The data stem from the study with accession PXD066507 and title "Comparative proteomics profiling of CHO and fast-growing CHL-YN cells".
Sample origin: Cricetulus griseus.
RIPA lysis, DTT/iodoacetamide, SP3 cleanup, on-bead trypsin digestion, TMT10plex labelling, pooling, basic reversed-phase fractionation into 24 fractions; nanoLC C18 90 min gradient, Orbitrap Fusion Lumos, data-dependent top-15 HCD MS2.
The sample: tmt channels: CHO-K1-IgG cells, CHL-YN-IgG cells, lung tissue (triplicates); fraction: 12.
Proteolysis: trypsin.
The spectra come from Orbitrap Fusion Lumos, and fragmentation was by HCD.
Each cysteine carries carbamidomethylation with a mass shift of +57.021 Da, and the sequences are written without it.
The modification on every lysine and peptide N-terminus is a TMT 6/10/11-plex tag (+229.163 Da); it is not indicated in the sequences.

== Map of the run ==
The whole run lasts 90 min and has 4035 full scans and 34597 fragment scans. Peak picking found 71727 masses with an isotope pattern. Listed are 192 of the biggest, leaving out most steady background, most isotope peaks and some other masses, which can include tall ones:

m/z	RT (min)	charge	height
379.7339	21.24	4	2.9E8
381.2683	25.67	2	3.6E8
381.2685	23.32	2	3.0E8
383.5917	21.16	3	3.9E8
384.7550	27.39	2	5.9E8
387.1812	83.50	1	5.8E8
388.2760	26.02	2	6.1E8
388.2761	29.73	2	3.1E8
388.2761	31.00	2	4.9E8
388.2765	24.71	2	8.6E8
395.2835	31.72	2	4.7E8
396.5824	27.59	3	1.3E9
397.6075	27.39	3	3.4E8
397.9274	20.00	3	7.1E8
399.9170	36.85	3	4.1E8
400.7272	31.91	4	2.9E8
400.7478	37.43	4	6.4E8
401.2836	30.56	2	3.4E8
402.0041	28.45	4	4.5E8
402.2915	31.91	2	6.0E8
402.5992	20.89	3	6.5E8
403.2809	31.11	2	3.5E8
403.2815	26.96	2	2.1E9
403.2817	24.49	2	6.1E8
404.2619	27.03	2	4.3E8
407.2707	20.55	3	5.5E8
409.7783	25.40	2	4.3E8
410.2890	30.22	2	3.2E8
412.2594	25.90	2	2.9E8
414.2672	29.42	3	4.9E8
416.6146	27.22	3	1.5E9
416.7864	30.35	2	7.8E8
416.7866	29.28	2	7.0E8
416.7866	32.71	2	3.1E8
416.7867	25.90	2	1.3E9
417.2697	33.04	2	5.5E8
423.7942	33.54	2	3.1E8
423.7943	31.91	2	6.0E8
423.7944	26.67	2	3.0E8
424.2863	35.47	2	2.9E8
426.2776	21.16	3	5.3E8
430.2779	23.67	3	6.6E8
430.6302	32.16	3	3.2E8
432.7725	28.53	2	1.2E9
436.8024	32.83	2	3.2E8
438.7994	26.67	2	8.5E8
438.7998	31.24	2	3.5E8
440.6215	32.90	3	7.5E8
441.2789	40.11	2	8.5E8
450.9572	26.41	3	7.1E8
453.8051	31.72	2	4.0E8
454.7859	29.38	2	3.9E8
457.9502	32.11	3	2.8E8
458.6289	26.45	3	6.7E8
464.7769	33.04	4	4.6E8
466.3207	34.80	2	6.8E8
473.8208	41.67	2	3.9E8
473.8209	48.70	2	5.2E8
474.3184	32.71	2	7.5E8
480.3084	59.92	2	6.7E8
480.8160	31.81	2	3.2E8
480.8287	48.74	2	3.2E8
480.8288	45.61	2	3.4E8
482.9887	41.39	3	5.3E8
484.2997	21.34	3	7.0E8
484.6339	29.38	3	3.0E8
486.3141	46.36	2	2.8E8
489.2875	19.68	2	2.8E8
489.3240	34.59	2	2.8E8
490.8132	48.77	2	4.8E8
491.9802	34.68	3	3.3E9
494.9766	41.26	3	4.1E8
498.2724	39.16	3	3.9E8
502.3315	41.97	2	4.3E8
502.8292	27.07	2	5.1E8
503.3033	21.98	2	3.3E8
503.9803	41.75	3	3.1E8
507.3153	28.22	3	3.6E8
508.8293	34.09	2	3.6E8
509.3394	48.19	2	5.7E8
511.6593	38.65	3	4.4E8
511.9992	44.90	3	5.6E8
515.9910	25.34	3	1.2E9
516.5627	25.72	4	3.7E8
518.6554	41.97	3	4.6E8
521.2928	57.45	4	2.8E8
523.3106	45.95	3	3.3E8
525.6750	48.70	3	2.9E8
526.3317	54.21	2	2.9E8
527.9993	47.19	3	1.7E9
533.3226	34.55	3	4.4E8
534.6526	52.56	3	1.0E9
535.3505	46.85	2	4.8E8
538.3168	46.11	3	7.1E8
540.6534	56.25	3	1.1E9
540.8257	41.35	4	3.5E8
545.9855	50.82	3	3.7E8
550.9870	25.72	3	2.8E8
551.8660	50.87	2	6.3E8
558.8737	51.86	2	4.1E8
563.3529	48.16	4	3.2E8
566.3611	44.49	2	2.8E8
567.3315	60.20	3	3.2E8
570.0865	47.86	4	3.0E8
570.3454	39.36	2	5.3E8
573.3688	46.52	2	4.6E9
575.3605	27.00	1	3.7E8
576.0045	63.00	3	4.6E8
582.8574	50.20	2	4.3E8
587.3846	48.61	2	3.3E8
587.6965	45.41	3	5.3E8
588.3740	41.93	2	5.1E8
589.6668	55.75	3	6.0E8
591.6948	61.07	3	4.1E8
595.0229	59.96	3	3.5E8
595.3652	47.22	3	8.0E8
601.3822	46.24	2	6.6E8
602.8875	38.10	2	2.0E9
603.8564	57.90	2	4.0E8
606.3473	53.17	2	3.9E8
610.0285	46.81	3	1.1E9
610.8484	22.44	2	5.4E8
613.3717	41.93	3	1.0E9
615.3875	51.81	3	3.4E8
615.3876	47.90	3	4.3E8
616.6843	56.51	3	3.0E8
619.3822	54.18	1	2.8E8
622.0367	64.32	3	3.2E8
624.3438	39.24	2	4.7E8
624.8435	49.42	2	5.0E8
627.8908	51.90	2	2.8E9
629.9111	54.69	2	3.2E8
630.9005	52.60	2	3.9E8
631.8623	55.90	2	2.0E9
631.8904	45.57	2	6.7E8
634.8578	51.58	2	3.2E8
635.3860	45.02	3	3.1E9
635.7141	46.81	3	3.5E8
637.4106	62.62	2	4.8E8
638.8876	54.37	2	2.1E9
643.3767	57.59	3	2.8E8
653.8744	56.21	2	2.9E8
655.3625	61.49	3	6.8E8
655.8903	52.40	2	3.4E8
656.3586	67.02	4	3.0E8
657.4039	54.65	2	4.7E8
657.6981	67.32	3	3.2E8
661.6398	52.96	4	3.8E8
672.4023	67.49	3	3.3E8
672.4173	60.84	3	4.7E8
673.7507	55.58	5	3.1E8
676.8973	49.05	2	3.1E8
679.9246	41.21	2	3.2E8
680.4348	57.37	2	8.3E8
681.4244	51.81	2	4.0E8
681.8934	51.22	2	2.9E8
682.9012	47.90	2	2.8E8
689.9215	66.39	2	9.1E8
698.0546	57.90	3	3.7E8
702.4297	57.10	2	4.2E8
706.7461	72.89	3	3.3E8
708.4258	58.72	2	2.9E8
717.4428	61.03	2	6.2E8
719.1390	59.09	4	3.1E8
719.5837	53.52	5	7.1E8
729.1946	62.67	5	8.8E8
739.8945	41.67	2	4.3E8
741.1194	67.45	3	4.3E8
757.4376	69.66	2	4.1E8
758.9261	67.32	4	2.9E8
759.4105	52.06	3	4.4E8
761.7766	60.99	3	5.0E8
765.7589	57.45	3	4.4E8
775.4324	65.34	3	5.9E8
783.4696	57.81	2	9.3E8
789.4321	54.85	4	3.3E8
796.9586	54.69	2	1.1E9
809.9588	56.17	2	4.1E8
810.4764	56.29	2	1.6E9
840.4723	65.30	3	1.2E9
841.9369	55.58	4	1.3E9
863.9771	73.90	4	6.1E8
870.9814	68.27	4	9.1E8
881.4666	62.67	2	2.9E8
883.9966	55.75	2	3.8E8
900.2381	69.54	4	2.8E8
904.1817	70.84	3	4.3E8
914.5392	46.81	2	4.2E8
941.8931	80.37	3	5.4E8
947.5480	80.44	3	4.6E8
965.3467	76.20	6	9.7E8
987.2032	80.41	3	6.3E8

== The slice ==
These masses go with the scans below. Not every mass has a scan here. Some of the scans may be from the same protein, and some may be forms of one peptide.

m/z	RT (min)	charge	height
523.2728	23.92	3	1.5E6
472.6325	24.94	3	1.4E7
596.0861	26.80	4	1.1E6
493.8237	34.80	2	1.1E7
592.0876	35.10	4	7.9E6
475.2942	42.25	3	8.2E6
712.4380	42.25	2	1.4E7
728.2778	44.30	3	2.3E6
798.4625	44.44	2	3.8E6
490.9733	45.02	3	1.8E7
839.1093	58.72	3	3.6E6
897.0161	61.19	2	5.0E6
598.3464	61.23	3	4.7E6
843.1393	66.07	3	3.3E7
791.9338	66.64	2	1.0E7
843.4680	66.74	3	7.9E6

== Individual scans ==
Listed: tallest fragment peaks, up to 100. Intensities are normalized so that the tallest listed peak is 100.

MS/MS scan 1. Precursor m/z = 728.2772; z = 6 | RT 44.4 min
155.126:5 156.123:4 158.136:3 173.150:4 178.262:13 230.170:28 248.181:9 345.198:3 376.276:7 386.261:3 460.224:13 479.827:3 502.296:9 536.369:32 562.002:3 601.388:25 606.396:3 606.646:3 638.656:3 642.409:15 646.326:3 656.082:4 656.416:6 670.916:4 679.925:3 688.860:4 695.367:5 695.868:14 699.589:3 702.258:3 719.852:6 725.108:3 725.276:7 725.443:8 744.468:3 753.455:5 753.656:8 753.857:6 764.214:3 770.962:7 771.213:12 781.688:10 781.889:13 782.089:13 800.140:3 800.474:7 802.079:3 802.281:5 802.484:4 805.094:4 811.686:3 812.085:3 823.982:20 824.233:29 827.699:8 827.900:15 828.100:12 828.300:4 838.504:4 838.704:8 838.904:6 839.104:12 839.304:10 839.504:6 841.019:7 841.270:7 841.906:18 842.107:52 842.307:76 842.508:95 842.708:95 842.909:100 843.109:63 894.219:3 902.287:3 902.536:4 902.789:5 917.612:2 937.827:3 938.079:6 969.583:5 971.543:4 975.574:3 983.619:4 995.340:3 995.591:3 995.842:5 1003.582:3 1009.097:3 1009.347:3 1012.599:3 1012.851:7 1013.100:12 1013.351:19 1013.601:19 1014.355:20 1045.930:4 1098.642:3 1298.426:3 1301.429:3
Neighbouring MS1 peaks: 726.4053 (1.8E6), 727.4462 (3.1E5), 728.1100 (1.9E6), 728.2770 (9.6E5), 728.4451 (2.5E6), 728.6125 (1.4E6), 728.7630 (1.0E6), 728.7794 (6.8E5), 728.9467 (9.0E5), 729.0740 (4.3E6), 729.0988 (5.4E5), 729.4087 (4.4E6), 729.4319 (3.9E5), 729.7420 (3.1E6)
Peptide: DDSVKPKPEEEVKPVKEPDIKPQK as its M+1 isotope (confidence 98%)
Peak annotations: 230.170: whole tag, 345.198: b1, 376.276: y1, 460.224: b2, 479.827: y4²⁺, 502.296: b5²⁺, 536.369: y5²⁺, 562.002: b9³⁺, 601.388: y3, 642.409: y7²⁺, 646.326: b4, 656.082: y11³⁺, 656.416: y11³⁺ iso1, 725.108: p-H2O⁶⁺, 725.276: p-NH3⁶⁺, 725.443: p-NH3⁶⁺ iso1, 800.140: b13³⁺, 800.474: b13³⁺ iso1, 894.219: y15³⁺, 969.583: y17³⁺, 971.543: b11²⁺, 983.619: y11²⁺, 1003.582: b5

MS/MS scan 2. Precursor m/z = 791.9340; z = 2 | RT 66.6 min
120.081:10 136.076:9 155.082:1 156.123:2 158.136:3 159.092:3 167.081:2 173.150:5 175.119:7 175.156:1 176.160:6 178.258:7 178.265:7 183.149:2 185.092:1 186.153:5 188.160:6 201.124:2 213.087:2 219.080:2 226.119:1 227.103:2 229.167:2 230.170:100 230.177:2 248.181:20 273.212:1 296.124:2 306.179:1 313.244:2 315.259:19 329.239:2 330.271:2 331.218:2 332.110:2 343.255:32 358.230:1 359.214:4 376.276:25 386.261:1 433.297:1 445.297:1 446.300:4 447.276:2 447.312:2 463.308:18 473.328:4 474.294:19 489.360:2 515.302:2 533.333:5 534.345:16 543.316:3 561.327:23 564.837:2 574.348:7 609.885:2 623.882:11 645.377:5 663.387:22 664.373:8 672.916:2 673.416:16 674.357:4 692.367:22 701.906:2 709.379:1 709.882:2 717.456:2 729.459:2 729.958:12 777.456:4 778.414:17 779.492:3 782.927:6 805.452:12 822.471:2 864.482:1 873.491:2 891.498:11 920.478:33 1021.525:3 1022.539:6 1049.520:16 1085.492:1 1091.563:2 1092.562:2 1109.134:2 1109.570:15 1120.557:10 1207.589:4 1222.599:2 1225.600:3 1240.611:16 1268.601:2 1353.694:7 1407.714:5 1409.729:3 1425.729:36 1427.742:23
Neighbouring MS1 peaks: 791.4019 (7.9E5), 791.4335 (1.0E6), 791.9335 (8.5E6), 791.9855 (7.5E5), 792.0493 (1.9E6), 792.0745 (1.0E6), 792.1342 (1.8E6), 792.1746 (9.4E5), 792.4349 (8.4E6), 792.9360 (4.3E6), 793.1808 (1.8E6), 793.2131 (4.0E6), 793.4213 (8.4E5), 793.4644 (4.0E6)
Peptide: LMSMIDEASK (confidence 99%)
Peak annotations: 219.080: internal MS, 230.170: whole tag, 315.259: a1, 343.255: b1, 376.276: y1, 445.297: y2-H2O, 446.300: a2, 463.308: y2, 474.294: b2, 533.333: a3, 534.345: y3, 543.316: b3-H2O, 561.327: b3, 645.377: y4-H2O, 663.387: y4, 664.373: a4, 674.357: b4-H2O, 692.367: b4, 777.456: a5, 778.414: y5, 782.927: p-H2O²⁺, 805.452: b5, 873.491: y6-H2O, 891.498: y6, 920.478: b6, 1021.525: a7, 1022.539: y7, 1049.520: b7, 1091.563: y8-H2O, 1092.562: a8, 1109.570: y8, 1120.557: b8, 1207.589: b9, 1222.599: y9-H2O, 1240.611: y9

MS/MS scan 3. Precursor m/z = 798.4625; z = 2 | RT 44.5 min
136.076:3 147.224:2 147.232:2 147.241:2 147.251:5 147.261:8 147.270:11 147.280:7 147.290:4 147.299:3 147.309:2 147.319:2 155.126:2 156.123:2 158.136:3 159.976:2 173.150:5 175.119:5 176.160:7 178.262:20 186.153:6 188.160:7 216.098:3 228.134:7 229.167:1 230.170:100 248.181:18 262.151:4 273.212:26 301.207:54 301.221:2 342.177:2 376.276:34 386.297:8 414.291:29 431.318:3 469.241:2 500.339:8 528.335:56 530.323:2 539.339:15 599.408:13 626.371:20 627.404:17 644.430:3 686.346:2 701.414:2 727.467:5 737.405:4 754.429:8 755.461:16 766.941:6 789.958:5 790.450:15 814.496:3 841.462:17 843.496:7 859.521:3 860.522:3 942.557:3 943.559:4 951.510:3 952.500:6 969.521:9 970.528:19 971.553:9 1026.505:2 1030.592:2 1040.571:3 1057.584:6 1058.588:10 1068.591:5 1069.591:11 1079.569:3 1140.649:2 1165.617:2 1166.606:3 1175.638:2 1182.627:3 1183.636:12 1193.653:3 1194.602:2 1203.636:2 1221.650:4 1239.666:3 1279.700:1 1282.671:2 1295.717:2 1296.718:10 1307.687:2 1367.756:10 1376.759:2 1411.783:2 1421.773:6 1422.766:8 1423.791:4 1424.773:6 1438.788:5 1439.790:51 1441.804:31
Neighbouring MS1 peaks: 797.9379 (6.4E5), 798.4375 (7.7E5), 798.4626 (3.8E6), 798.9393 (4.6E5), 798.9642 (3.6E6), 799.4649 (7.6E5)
Peptide: ALNVQSQSYK (confidence 99%)
Peak annotations: 136.076: immonium Y, 230.170: whole tag, 273.212: a1, 301.207: b1, 342.177: internal NVQ, 376.276: y1, 386.297: a2, 414.291: b2, 500.339: a3, 528.335: b3, 539.339: y2, 599.408: a4, 626.371: y3, 627.404: b4, 727.467: a5, 737.405: y4-NH3, 754.429: y4, 755.461: b5, 841.462: y5, 951.510: y6-H2O, 952.500: y6-NH3, 969.521: y6, 1057.584: b8, 1068.591: y7, 1182.627: y8, 1295.717: y9

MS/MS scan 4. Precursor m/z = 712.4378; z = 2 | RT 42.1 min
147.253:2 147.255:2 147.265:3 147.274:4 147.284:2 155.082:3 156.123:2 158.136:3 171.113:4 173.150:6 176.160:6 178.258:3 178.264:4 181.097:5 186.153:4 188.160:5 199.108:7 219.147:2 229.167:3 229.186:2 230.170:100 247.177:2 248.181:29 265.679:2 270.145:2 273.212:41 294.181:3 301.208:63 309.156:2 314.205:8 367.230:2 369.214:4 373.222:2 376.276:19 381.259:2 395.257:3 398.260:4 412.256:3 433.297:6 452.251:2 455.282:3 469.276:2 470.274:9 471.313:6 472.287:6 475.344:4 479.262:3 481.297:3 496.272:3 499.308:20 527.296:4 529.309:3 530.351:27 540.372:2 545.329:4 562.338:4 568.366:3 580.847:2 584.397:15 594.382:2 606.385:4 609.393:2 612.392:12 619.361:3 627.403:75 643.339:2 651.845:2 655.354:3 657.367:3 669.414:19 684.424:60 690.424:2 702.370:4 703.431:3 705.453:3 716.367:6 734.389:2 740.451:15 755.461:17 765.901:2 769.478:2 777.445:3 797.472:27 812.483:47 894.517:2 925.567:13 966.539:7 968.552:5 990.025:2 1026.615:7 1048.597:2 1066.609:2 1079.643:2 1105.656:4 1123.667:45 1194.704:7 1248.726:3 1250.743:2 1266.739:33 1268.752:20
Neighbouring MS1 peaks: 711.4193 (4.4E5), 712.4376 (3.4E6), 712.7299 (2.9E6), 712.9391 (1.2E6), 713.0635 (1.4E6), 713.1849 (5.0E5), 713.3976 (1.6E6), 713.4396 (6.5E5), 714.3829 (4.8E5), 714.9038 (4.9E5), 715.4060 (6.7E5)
Peptide: APTIGAGPPGK (confidence 99%)
Peak annotations: 155.082: internal GP, 171.113: internal IG, 181.097: internal PT-H2O, 199.108: internal PT, 230.170: whole tag, 273.212: a1, 301.208: b1, 309.156: internal GPPG, 369.214: internal PTIG, 376.276: y1, 398.260: b2, 433.297: y2, 471.313: a3, 481.297: b3-H2O, 499.308: b3, 530.351: y3, 562.338: y10²⁺, 584.397: a4, 594.382: b4-H2O, 609.393: y4-H2O, 612.392: b4, 627.403: y4, 669.414: b5, 684.424: y5, 703.431: p-H2O²⁺, 740.451: b6, 755.461: y6, 769.478: a7, 797.472: b7, 812.483: y7, 894.517: b8, 925.567: y8, 1026.615: y9, 1048.597: b10, 1105.656: y10-H2O, 1123.667: y10

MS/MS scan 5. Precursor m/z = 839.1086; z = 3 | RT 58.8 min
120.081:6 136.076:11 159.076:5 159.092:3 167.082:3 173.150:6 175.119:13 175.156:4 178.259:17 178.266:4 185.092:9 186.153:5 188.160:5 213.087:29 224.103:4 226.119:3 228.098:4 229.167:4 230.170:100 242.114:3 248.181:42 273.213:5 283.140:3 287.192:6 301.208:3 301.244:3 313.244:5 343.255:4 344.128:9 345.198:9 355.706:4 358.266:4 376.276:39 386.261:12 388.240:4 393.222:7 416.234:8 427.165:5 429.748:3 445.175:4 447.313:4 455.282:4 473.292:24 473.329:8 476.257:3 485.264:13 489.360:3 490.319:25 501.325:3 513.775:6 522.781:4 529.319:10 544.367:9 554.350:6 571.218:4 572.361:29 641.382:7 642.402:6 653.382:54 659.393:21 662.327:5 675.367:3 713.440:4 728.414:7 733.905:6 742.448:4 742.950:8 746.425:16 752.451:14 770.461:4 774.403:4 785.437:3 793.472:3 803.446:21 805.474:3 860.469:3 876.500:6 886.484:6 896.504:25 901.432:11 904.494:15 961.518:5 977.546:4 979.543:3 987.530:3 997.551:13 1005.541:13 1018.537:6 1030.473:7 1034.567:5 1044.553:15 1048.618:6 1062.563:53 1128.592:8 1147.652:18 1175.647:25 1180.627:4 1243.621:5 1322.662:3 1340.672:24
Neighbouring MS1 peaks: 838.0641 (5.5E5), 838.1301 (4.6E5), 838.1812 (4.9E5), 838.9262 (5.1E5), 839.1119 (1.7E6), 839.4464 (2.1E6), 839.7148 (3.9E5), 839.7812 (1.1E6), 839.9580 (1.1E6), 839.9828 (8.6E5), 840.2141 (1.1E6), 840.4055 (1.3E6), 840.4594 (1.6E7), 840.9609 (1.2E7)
Peptide: GVSVSSGTTGLPDMTGSVYNK (confidence 99%)
Peak annotations: 136.076: immonium Y, 159.076: internal GT, 185.092: internal PD-CO, 213.087: internal PD, 230.170: whole tag, 287.192: b1, 344.128: internal PDM, 358.266: a2, 376.276: y1, 386.261: b2, 445.175: internal PDMT, 455.282: b3-H2O, 473.292: b3, 490.319: y2, 544.367: a4, 554.350: b4-H2O, 572.361: b4, 641.382: b5-H2O, 653.382: y3, 659.393: b5, 662.327: y10-NH3²⁺, 728.414: b6-H2O, 746.425: b6, 752.451: y4, 785.437: b7-H2O, 803.446: b7, 876.500: a8, 886.484: b8-H2O, 896.504: y6, 904.494: b8, 977.546: a9, 979.543: y7-H2O, 987.530: b9-H2O, 997.551: y7, 1005.541: b9, 1034.567: a10, 1044.553: b10-H2O, 1062.563: b10, 1128.592: y8, 1147.652: a11, 1175.647: b11, 1243.621: y9, 1322.662: y10-H2O, 1340.672: y10

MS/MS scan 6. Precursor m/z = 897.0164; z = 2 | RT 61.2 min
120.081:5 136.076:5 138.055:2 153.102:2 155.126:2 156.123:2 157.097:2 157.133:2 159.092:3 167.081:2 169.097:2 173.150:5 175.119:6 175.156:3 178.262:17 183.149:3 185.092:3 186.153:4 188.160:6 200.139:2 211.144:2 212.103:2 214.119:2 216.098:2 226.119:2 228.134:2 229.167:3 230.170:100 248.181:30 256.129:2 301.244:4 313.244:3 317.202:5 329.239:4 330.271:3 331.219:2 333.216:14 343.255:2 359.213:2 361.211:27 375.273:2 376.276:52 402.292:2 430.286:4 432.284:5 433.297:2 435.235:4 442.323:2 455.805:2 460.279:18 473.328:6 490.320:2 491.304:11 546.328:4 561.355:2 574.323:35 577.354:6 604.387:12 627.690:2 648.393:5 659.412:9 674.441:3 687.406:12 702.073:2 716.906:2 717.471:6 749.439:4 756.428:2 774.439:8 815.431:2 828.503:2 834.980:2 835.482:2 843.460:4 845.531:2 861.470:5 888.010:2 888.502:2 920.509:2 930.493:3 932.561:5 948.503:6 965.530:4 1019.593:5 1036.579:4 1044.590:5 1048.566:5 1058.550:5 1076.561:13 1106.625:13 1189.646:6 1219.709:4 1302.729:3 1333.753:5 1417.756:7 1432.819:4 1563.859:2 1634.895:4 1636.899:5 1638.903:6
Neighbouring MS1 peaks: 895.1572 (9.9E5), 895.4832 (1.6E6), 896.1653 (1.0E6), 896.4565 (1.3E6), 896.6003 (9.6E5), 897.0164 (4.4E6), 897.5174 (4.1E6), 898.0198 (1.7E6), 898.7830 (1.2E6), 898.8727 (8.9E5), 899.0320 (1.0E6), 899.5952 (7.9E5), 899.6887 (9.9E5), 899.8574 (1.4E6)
Peptide: MVNISSSQILDK (confidence 99%)
Peak annotations: 200.139: internal NI-CO, 214.119: internal VN, 216.098: internal SQ, 228.134: internal NI, 230.170: whole tag, 333.216: a1, 361.211: b1, 376.276: y1, 432.284: a2, 460.279: b2, 491.304: y2, 546.328: a3, 574.323: b3, 604.387: y3, 659.412: a4, 687.406: b4, 717.471: y4, 756.428: b5-H2O, 774.439: b5, 828.503: y5-NH3, 843.460: b6-H2O, 845.531: y5, 861.470: b6, 888.010: p-H2O²⁺, 888.502: p-NH3²⁺, 920.509: a7, 930.493: b7-H2O, 932.561: y6, 948.503: b7, 1019.593: y7, 1048.566: a8, 1058.550: b8-H2O, 1076.561: b8, 1106.625: y8, 1189.646: b9, 1219.709: y9, 1302.729: b10, 1333.753: y10, 1417.756: b11, 1432.819: y11

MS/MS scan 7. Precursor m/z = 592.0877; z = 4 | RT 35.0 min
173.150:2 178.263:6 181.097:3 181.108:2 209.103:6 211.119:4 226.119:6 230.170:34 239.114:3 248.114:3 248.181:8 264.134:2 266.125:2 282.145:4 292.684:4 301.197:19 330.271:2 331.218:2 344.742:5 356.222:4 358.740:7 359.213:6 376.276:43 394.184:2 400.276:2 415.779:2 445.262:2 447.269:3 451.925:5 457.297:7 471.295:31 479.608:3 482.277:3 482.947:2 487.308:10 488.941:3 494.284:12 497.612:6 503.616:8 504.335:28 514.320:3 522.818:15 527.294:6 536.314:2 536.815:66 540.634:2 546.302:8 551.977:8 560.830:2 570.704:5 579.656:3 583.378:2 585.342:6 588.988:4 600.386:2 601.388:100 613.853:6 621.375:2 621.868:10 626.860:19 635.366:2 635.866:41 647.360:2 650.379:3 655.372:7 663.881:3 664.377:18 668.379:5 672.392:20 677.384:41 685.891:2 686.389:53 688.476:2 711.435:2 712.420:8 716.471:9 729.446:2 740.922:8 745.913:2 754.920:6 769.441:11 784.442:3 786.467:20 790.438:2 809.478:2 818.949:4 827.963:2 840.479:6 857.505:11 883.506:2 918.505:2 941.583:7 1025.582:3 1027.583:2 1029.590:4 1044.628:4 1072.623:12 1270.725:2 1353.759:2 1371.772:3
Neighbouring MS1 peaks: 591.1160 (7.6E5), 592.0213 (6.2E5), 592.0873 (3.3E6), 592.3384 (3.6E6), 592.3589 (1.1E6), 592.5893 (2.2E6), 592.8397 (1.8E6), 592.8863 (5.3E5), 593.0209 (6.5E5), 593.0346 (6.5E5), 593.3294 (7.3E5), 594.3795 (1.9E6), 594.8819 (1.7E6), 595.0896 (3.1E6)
Peptide: EKPQMPTTHAGQPQK (confidence 99%)
Peak annotations: 181.108: internal HA-CO, 209.103: internal HA, 211.119: internal TH-CO, 226.119: internal PQ, 230.170: whole tag, 239.114: internal TH, 266.125: internal HAG, 292.684: y3-NH3²⁺, 301.197: y3²⁺, 331.218: a1, 358.740: b2²⁺, 359.213: b1, 376.276: y1, 394.184: internal HAGQ, 471.295: b4²⁺, 487.308: y2-NH3, 503.616: b9³⁺, 504.335: y2, 527.294: b10³⁺, 536.815: b5²⁺, 546.302: b11³⁺, 583.378: y3-H2O, 585.342: b6²⁺, 588.988: b12³⁺, 601.388: y3, 626.860: b7-H2O²⁺, 635.866: b7²⁺, 647.360: y10²⁺, 677.384: b8-H2O²⁺, 686.389: b8²⁺, 688.476: a2, 711.435: y4-H2O, 712.420: y4-NH3, 716.471: b2, 729.446: y4, 745.913: b9-H2O²⁺, 754.920: b9²⁺, 769.441: y5-NH3, 786.467: y5, 790.438: b10²⁺, 818.949: b11²⁺, 840.479: y6-NH3, 857.505: y6, 941.583: b4, 1044.628: a5, 1072.623: b5, 1270.725: b7, 1353.759: b8-H2O, 1371.772: b8

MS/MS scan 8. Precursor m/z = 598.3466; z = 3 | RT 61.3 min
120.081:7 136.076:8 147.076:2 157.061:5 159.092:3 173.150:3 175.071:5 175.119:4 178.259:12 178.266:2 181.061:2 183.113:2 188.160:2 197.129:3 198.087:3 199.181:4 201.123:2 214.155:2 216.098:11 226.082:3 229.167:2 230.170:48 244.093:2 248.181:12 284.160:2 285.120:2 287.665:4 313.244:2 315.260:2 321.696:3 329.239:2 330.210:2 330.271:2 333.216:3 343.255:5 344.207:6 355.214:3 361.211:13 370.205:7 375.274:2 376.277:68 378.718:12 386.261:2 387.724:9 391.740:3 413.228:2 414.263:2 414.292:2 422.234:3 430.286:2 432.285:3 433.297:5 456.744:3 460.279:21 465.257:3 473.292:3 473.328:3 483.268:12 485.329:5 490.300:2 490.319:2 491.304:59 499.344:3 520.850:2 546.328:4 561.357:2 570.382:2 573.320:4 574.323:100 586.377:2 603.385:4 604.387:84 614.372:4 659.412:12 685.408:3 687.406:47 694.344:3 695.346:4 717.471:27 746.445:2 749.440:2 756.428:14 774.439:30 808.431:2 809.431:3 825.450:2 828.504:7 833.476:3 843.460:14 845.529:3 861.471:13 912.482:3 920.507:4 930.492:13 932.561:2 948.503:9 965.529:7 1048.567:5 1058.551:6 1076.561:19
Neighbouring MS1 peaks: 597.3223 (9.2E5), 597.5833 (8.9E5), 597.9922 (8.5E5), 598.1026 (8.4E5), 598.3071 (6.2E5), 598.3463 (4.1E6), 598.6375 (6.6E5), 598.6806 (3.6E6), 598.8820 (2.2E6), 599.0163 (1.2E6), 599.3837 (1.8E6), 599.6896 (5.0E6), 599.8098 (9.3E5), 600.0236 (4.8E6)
Same neutral mass as scan 6, at another charge and at about the same time. Recurring here: that scan's b7, b8, y1, y2, y3, y4, y5 and y6.
Peptide: MVNISSSQILDK (confidence 99%)
Peak annotations: 147.076: internal SS-CO, 157.061: internal SS-H2O, 175.071: internal SS, 183.113: internal IS-H2O, 198.087: internal SQ-H2O, 201.123: internal IS, 216.098: internal SQ, 230.170: whole tag, 333.216: a1, 361.211: b1, 376.277: y1, 414.263: y5-H2O²⁺, 432.285: a2, 460.279: b2, 473.292: y2-H2O, 491.304: y2, 546.328: a3, 574.323: b3, 586.377: y3-H2O, 604.387: y3, 659.412: a4, 687.406: b4, 717.471: y4, 746.445: a5, 756.428: b5-H2O, 774.439: b5, 828.504: y5-NH3, 833.476: a6, 843.460: b6-H2O, 845.529: y5, 861.471: b6, 920.507: a7, 930.492: b7-H2O, 932.561: y6, 948.503: b7, 1048.567: a8, 1058.551: b8-H2O, 1076.561: b8

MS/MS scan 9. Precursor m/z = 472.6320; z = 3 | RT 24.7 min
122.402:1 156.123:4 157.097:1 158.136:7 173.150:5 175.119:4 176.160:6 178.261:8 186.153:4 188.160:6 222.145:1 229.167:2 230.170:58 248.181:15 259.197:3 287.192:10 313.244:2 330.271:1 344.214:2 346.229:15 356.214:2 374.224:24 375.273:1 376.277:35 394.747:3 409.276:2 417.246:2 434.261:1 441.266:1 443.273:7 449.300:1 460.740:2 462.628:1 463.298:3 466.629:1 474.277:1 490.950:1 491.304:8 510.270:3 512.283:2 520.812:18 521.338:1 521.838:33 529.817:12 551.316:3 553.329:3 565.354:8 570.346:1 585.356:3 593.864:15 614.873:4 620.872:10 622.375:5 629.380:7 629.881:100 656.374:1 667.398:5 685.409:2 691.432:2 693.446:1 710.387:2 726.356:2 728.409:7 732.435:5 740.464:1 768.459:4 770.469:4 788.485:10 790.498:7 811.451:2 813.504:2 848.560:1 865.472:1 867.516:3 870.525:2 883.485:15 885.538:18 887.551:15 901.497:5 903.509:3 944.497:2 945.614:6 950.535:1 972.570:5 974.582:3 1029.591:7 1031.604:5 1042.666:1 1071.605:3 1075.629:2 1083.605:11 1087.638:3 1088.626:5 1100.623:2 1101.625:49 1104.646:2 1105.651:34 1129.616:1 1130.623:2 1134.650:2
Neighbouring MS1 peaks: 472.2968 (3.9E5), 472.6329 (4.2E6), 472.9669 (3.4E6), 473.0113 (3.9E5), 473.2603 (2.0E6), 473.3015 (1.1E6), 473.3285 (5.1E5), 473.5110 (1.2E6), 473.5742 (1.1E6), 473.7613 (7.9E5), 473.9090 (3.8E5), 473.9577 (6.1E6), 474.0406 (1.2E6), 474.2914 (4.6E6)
Peptide: GSPPKDK (confidence 99%)
Peak annotations: 230.170: whole tag, 259.197: a1, 287.192: b1, 346.229: a2, 356.214: b2-H2O, 374.224: b2, 376.277: y1, 463.298: b5²⁺, 466.629: p-H2O³⁺, 474.277: y2-NH3, 491.304: y2, 520.812: b6²⁺, 521.838: y5²⁺, 565.354: y6²⁺, 570.346: internal PKD, 667.398: internal PPKD, 848.560: y3, 945.614: y4, 1042.666: y5

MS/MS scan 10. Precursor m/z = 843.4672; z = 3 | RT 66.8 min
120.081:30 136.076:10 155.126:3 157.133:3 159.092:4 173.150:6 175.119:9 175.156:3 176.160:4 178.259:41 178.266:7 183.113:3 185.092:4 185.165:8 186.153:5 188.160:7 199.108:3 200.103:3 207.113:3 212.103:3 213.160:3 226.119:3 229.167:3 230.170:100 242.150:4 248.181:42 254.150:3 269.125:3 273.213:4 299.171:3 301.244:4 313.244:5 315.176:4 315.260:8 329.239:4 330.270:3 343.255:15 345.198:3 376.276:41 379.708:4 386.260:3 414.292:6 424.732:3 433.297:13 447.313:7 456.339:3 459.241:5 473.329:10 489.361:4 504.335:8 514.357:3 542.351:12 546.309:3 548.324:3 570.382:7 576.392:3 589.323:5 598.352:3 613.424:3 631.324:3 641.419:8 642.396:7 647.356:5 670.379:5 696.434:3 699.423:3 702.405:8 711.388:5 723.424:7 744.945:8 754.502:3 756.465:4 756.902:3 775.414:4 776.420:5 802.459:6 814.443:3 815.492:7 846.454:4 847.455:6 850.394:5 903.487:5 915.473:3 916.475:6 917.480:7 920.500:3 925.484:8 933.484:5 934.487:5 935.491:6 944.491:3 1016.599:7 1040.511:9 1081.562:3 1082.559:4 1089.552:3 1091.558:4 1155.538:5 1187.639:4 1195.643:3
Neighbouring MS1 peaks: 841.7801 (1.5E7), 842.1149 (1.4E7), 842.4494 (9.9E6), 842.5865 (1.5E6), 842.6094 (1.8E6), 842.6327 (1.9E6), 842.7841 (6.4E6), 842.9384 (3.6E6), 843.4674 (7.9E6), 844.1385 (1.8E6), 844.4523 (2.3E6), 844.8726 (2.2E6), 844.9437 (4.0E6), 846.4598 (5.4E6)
Peptide: LAQVIFDKN[Deamidated]DSDFEAK (confidence 99%)
Peak annotations: 120.081: immonium F, 230.170: whole tag, 299.171: internal AQV, 315.260: a1, 343.255: b1, 376.276: y1, 414.292: b2, 447.313: y2, 514.357: a3, 542.351: b3, 613.424: a4, 641.419: b4, 723.424: y4, 744.945: b9²⁺, 754.502: b5, 756.902: y9²⁺, 802.459: b10²⁺, 903.487: b12²⁺, 925.484: y6, 935.491: y12-H2O²⁺, 944.491: y12²⁺, 1016.599: b7, 1040.511: y7, 1155.538: y8

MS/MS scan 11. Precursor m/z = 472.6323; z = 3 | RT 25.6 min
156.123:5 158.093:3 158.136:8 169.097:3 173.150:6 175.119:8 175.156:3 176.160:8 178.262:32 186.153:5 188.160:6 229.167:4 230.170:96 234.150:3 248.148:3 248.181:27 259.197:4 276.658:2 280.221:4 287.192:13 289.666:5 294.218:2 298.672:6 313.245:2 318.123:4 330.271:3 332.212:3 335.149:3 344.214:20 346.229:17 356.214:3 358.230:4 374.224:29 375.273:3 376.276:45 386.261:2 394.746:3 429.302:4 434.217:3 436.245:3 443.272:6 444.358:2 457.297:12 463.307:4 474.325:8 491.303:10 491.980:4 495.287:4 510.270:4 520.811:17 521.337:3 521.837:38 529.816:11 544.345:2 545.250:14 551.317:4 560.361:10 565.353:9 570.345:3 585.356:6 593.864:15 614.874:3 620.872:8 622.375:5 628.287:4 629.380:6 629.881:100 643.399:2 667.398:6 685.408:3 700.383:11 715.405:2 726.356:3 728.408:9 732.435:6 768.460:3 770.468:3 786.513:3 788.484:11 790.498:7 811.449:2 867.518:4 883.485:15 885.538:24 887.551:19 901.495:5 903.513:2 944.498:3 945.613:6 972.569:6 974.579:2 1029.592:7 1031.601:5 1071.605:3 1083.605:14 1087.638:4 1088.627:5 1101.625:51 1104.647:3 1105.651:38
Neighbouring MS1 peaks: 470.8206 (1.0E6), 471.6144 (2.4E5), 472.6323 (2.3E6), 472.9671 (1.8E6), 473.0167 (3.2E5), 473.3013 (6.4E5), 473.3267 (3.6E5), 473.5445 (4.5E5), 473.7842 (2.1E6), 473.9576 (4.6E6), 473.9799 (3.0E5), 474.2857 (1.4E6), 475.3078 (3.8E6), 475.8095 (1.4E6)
Same precursor as scan 9. Shared peaks include scan 9's b1, b2, b6²⁺, y1, y2, y4, y5²⁺ and y6²⁺.
Peptide: GSPPKDK (confidence 95%)
Peak annotations: 230.170: whole tag, 259.197: a1, 287.192: b1, 346.229: a2, 356.214: b2-H2O, 374.224: b2, 376.276: y1, 491.303: y2, 520.811: b6²⁺, 521.837: y5²⁺, 565.353: y6²⁺, 945.613: y4

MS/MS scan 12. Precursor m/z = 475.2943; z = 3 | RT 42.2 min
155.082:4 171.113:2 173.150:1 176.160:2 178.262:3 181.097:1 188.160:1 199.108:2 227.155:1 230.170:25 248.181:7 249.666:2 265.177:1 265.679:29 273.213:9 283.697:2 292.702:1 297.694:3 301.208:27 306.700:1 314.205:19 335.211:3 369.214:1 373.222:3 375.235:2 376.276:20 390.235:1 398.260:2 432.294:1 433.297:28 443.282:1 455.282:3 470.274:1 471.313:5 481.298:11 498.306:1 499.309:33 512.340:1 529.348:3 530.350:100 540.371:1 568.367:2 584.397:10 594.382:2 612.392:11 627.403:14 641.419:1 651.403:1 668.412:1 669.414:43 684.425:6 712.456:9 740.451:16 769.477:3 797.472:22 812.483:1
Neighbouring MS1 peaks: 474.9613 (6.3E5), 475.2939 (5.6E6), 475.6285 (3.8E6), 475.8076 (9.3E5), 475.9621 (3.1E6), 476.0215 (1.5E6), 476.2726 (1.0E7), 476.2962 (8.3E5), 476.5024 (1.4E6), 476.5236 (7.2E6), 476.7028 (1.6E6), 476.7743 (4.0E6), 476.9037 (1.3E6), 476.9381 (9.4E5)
Same neutral mass as scan 4, in a different charge state and at about the same time. The peaks in common include that scan's b6, b7, y1, y2, y3, y4, y5 and y7.
Peptide: APTIGAGPPGK (confidence 99%)
Peak annotations: 155.082: internal GP, 171.113: internal IG, 181.097: internal PT-H2O, 199.108: internal PT, 230.170: whole tag, 265.679: y3²⁺, 273.213: a1, 301.208: b1, 314.205: y4²⁺, 369.214: internal PTIG, 376.276: y1, 398.260: b2, 433.297: y2, 471.313: a3, 481.298: b3-H2O, 499.309: b3, 512.340: y3-H2O, 530.350: y3, 584.397: a4, 594.382: b4-H2O, 612.392: b4, 627.403: y4, 641.419: a5, 651.403: b5-H2O, 669.414: b5, 684.425: y5, 712.456: a6, 740.451: b6, 769.477: a7, 797.472: b7, 812.483: y7

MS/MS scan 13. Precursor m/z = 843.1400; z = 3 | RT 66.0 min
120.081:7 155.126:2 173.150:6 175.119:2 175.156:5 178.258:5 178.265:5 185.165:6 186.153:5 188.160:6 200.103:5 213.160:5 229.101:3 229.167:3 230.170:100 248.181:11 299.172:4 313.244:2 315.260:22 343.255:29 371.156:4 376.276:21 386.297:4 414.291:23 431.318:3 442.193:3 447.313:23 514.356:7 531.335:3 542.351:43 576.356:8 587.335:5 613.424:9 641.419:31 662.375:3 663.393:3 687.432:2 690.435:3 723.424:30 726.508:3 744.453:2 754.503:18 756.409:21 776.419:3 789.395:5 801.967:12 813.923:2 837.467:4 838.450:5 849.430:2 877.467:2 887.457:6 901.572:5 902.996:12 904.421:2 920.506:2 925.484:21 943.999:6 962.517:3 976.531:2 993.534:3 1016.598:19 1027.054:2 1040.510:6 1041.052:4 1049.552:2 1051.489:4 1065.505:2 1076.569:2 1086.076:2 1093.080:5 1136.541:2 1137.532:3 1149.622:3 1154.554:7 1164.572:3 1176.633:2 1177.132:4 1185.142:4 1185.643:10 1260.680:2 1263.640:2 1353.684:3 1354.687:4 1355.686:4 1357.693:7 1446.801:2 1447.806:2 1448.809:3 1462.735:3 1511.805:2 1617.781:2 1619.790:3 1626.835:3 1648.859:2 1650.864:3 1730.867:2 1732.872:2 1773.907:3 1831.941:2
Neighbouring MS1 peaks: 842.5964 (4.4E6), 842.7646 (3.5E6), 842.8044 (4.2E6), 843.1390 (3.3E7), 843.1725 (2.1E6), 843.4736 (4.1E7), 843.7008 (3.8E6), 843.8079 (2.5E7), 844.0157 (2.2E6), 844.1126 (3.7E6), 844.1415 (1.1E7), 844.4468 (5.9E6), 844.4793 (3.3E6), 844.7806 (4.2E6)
Against scan 10, this peptide measures about 0.98 Da lighter. Shared peaks include scan 10's b4, b5, b7, y1, y2, y4, y6 and y7. Moved by the same mass, divided by the ion's charge: scan 10's b9²⁺ to 744.453, b10²⁺ to 801.967, b12²⁺ to 902.996, y8 to 1154.554, y9²⁺ to 756.409.
Peptide: LAQVIFDKNDSDFEAK (confidence 99%)
Peak annotations: 120.081: immonium F, 185.165: internal VI-CO, 200.103: internal AQ, 213.160: internal VI, 230.170: whole tag, 299.172: internal AQV, 315.260: a1, 343.255: b1, 376.276: y1, 386.297: a2, 414.291: b2, 447.313: y2, 514.356: a3, 542.351: b3, 576.356: y3, 587.335: internal DKN, 613.424: a4, 641.419: b4, 687.432: b8²⁺, 723.424: y4, 726.508: a5, 744.453: b9²⁺, 754.503: b5, 756.409: y9²⁺, 801.967: b10²⁺, 813.923: y10²⁺, 837.467: p-NH3³⁺, 838.450: y5, 887.457: y11²⁺, 901.572: b6, 902.996: b12²⁺, 925.484: y6, 943.999: y12²⁺, 976.531: b13²⁺, 993.534: y13²⁺, 1016.598: b7, 1040.510: y7, 1041.052: b14²⁺, 1076.569: b15²⁺, 1093.080: y15²⁺, 1136.541: y8-H2O, 1137.532: y8-NH3, 1154.554: y8, 1511.805: y9, 1626.835: y10, 1773.907: y11

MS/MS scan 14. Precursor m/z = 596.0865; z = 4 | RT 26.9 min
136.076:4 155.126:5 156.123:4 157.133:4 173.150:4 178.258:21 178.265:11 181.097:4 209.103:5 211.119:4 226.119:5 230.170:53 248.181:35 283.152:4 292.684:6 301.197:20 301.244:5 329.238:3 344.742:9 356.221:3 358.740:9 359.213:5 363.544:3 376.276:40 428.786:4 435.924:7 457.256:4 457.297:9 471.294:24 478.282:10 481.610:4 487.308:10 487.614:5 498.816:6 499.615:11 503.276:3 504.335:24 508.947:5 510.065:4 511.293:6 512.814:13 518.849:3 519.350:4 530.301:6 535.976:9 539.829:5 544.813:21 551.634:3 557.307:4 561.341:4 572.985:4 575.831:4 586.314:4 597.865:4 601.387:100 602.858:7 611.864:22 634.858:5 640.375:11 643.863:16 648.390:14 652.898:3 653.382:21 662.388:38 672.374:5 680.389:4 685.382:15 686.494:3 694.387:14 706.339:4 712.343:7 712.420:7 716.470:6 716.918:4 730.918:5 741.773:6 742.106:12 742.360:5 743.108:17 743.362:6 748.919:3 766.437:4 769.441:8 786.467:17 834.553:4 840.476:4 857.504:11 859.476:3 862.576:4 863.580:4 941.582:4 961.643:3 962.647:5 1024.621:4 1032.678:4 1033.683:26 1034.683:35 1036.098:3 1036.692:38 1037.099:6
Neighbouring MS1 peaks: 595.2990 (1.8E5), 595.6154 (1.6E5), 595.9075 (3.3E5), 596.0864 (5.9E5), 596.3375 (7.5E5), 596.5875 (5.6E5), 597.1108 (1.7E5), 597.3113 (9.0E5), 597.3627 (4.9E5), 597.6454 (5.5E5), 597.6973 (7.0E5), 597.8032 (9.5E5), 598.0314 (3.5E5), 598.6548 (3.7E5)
Against scan 7, this peptide measures about 16.00 Da heavier. Recurring here: that scan's b4, b4²⁺, y1, y2, y3, y3²⁺, y5 and y6. Moved by the same mass, divided by the ion's charge: that scan's b5²⁺ to 544.813, b7²⁺ to 643.863, b8²⁺ to 694.387, b9³⁺ to 508.947, b11³⁺ to 551.634.
Peptide: EKPQM[Oxidation]PTTHAGQPQK (confidence 99%)
Peak annotations: 230.170: whole tag, 292.684: y3-NH3²⁺, 301.197: y3²⁺, 358.740: b2²⁺, 359.213: b1, 376.276: y1, 471.294: b4²⁺, 487.308: y2-NH3, 504.335: y2, 508.947: b9³⁺, 544.813: b5²⁺, 551.634: b11³⁺, 601.387: y3, 634.858: b7-H2O²⁺, 643.863: b7²⁺, 685.382: b8-H2O²⁺, 694.387: b8²⁺, 712.420: y4-NH3, 716.470: b2, 769.441: y5-NH3, 786.467: y5, 840.476: y6-NH3, 857.504: y6, 941.582: b4, 1024.621: b5-CH4SO

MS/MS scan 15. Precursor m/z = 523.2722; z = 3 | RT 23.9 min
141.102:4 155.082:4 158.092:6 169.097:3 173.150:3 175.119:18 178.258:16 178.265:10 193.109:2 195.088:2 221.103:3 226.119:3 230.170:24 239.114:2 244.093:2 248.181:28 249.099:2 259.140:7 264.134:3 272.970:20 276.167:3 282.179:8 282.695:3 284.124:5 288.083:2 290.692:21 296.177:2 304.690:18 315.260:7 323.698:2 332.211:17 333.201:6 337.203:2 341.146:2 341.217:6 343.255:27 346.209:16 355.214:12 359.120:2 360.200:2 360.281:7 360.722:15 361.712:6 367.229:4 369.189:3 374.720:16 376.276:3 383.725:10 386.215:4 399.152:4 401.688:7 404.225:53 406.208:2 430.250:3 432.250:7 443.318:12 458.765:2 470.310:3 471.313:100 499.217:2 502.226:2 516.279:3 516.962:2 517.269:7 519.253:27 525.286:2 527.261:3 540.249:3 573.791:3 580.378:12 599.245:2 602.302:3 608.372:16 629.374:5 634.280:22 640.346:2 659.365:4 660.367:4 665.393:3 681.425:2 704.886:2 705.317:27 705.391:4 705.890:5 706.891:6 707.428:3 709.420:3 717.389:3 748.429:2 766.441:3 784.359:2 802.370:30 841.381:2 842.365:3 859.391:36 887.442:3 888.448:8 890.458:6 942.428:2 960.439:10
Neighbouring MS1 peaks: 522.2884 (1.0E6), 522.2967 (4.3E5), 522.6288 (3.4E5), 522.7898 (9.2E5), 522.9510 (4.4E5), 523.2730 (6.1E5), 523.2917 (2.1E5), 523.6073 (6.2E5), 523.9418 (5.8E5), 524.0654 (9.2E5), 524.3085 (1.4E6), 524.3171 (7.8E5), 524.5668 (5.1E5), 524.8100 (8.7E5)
Peptide: LQHTGPADDGATR (confidence 99%)
Peak annotations: 141.102: internal PA-CO, 155.082: internal GP, 158.092: y1-NH3, 169.097: internal PA, 175.119: y1, 221.103: internal HT-H2O, 226.119: internal GPA, 230.170: whole tag, 239.114: internal HT, 244.093: internal DGA, 259.140: y2-NH3, 276.167: y2, 284.124: internal PAD, 288.083: internal DDG, 296.177: b3-NH3²⁺, 304.690: b3²⁺, 315.260: a1, 341.146: internal GPAD, 343.255: b1, 346.209: b4-H2O²⁺, 355.214: b4²⁺, 359.120: internal ADDG, 374.720: b5-H2O²⁺, 383.725: b5²⁺, 386.215: y4-H2O, 399.152: internal PADD, 401.688: y8²⁺, 404.225: y4, 432.250: b6²⁺, 443.318: a2, 458.765: b7-H2O²⁺, 471.313: b2, 502.226: y5-NH3, 516.279: b8-H2O²⁺, 517.269: p-H2O³⁺, 519.253: y5, 525.286: b8²⁺, 540.249: y11-H2O²⁺, 573.791: b9-H2O²⁺, 580.378: a3, 602.302: b10-H2O²⁺, 608.372: b3, 634.280: y6, 681.425: a4, 705.317: y7, 709.420: b4, 748.429: b5-H2O, 766.441: b5, 784.359: y8-H2O, 802.370: y8, 841.381: y9-H2O, 842.365: y9-NH3, 859.391: y9, 942.428: y10-H2O, 960.439: y10

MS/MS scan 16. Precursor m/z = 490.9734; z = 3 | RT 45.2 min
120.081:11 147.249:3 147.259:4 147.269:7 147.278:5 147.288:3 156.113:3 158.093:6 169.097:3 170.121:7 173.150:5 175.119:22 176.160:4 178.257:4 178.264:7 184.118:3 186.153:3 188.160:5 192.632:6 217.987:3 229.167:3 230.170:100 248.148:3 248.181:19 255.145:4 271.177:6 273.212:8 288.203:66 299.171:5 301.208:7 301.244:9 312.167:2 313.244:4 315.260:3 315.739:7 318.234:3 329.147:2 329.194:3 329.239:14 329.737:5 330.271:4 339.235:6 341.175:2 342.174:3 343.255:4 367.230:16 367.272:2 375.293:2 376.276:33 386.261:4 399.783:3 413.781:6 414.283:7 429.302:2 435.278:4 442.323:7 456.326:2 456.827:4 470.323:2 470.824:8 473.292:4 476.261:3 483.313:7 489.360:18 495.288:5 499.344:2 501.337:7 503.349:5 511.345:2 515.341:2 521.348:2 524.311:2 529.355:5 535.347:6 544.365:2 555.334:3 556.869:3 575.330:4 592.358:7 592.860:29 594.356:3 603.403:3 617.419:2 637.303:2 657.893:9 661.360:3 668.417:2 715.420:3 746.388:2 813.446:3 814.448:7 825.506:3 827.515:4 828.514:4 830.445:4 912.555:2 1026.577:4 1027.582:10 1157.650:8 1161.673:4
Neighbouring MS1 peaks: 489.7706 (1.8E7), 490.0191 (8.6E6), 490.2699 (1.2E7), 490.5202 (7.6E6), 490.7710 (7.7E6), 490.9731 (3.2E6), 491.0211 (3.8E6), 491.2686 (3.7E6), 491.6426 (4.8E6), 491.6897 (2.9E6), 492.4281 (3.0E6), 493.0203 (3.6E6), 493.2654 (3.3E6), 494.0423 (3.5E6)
Peptide: AKPALEDLR (confidence 75%); something else (confidence 25%)
Peak annotations: 158.093: y1-NH3, 175.119: y1, 230.170: whole tag, 271.177: y2-NH3, 273.212: a1, 288.203: y2, 301.208: b1, 329.737: b2²⁺, 413.781: b4²⁺, 470.323: b5²⁺, 592.358: b7²⁺, 813.446: y7

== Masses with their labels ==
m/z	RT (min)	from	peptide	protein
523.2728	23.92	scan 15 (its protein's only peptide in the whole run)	LQHTGPADDGATR	Pkp4 (rests on one peptide)
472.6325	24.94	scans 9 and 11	GSPPKDK	Chitinase-like protein 4 (A0A9J7JCT4)
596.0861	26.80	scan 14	EKPQM[Oxidation]PTTHAGQPQK	Ubap2
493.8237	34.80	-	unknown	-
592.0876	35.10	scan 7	EKPQMPTTHAGQPQK	Ubap2
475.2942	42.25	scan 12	APTIGAGPPGK	Chitinase-like protein 4 (A0A9J7JCT4)
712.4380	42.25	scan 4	APTIGAGPPGK	Chitinase-like protein 4 (A0A9J7JCT4)
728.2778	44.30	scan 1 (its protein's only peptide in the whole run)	DDSVKPKPEEEVKPVKEPDIKPQK as its M+1 isotope	Brox (rests on one peptide)
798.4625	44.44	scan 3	ALNVQSQSYK	Chitinase-like protein 4 (A0A9J7JCT4)
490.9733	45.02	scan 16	AKPALEDLR (uncertain)	Apoa1, if the peptide is right
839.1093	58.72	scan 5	GVSVSSGTTGLPDMTGSVYNK	Ubap2
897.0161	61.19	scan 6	MVNISSSQILDK	Ubap2
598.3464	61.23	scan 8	MVNISSSQILDK	Ubap2
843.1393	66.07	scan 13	LAQVIFDKNDSDFEAK	Ubap2
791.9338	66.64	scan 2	LMSMIDEASK	Apoa1
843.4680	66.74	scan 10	LAQVIFDKN[Deamidated]DSDFEAK	Ubap2

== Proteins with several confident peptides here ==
- Scans 3, 4, 9, 11 and 12: 3 peptides of Chitinase-like protein 4 (LOC113831909, A0A9J7JCT4). These scans cover residues 146-152, 283-293 and 386-395 of its 402 residues.
- Scans 5, 6, 7, 8, 10, 13 and 14: 4 peptides of Ubiquitin-associated protein 2 (Ubap2, A0A8C2MDT5). These scans cover residues 15-29, 41-56, 368-379 and 1008-1028 of its 1125 residues.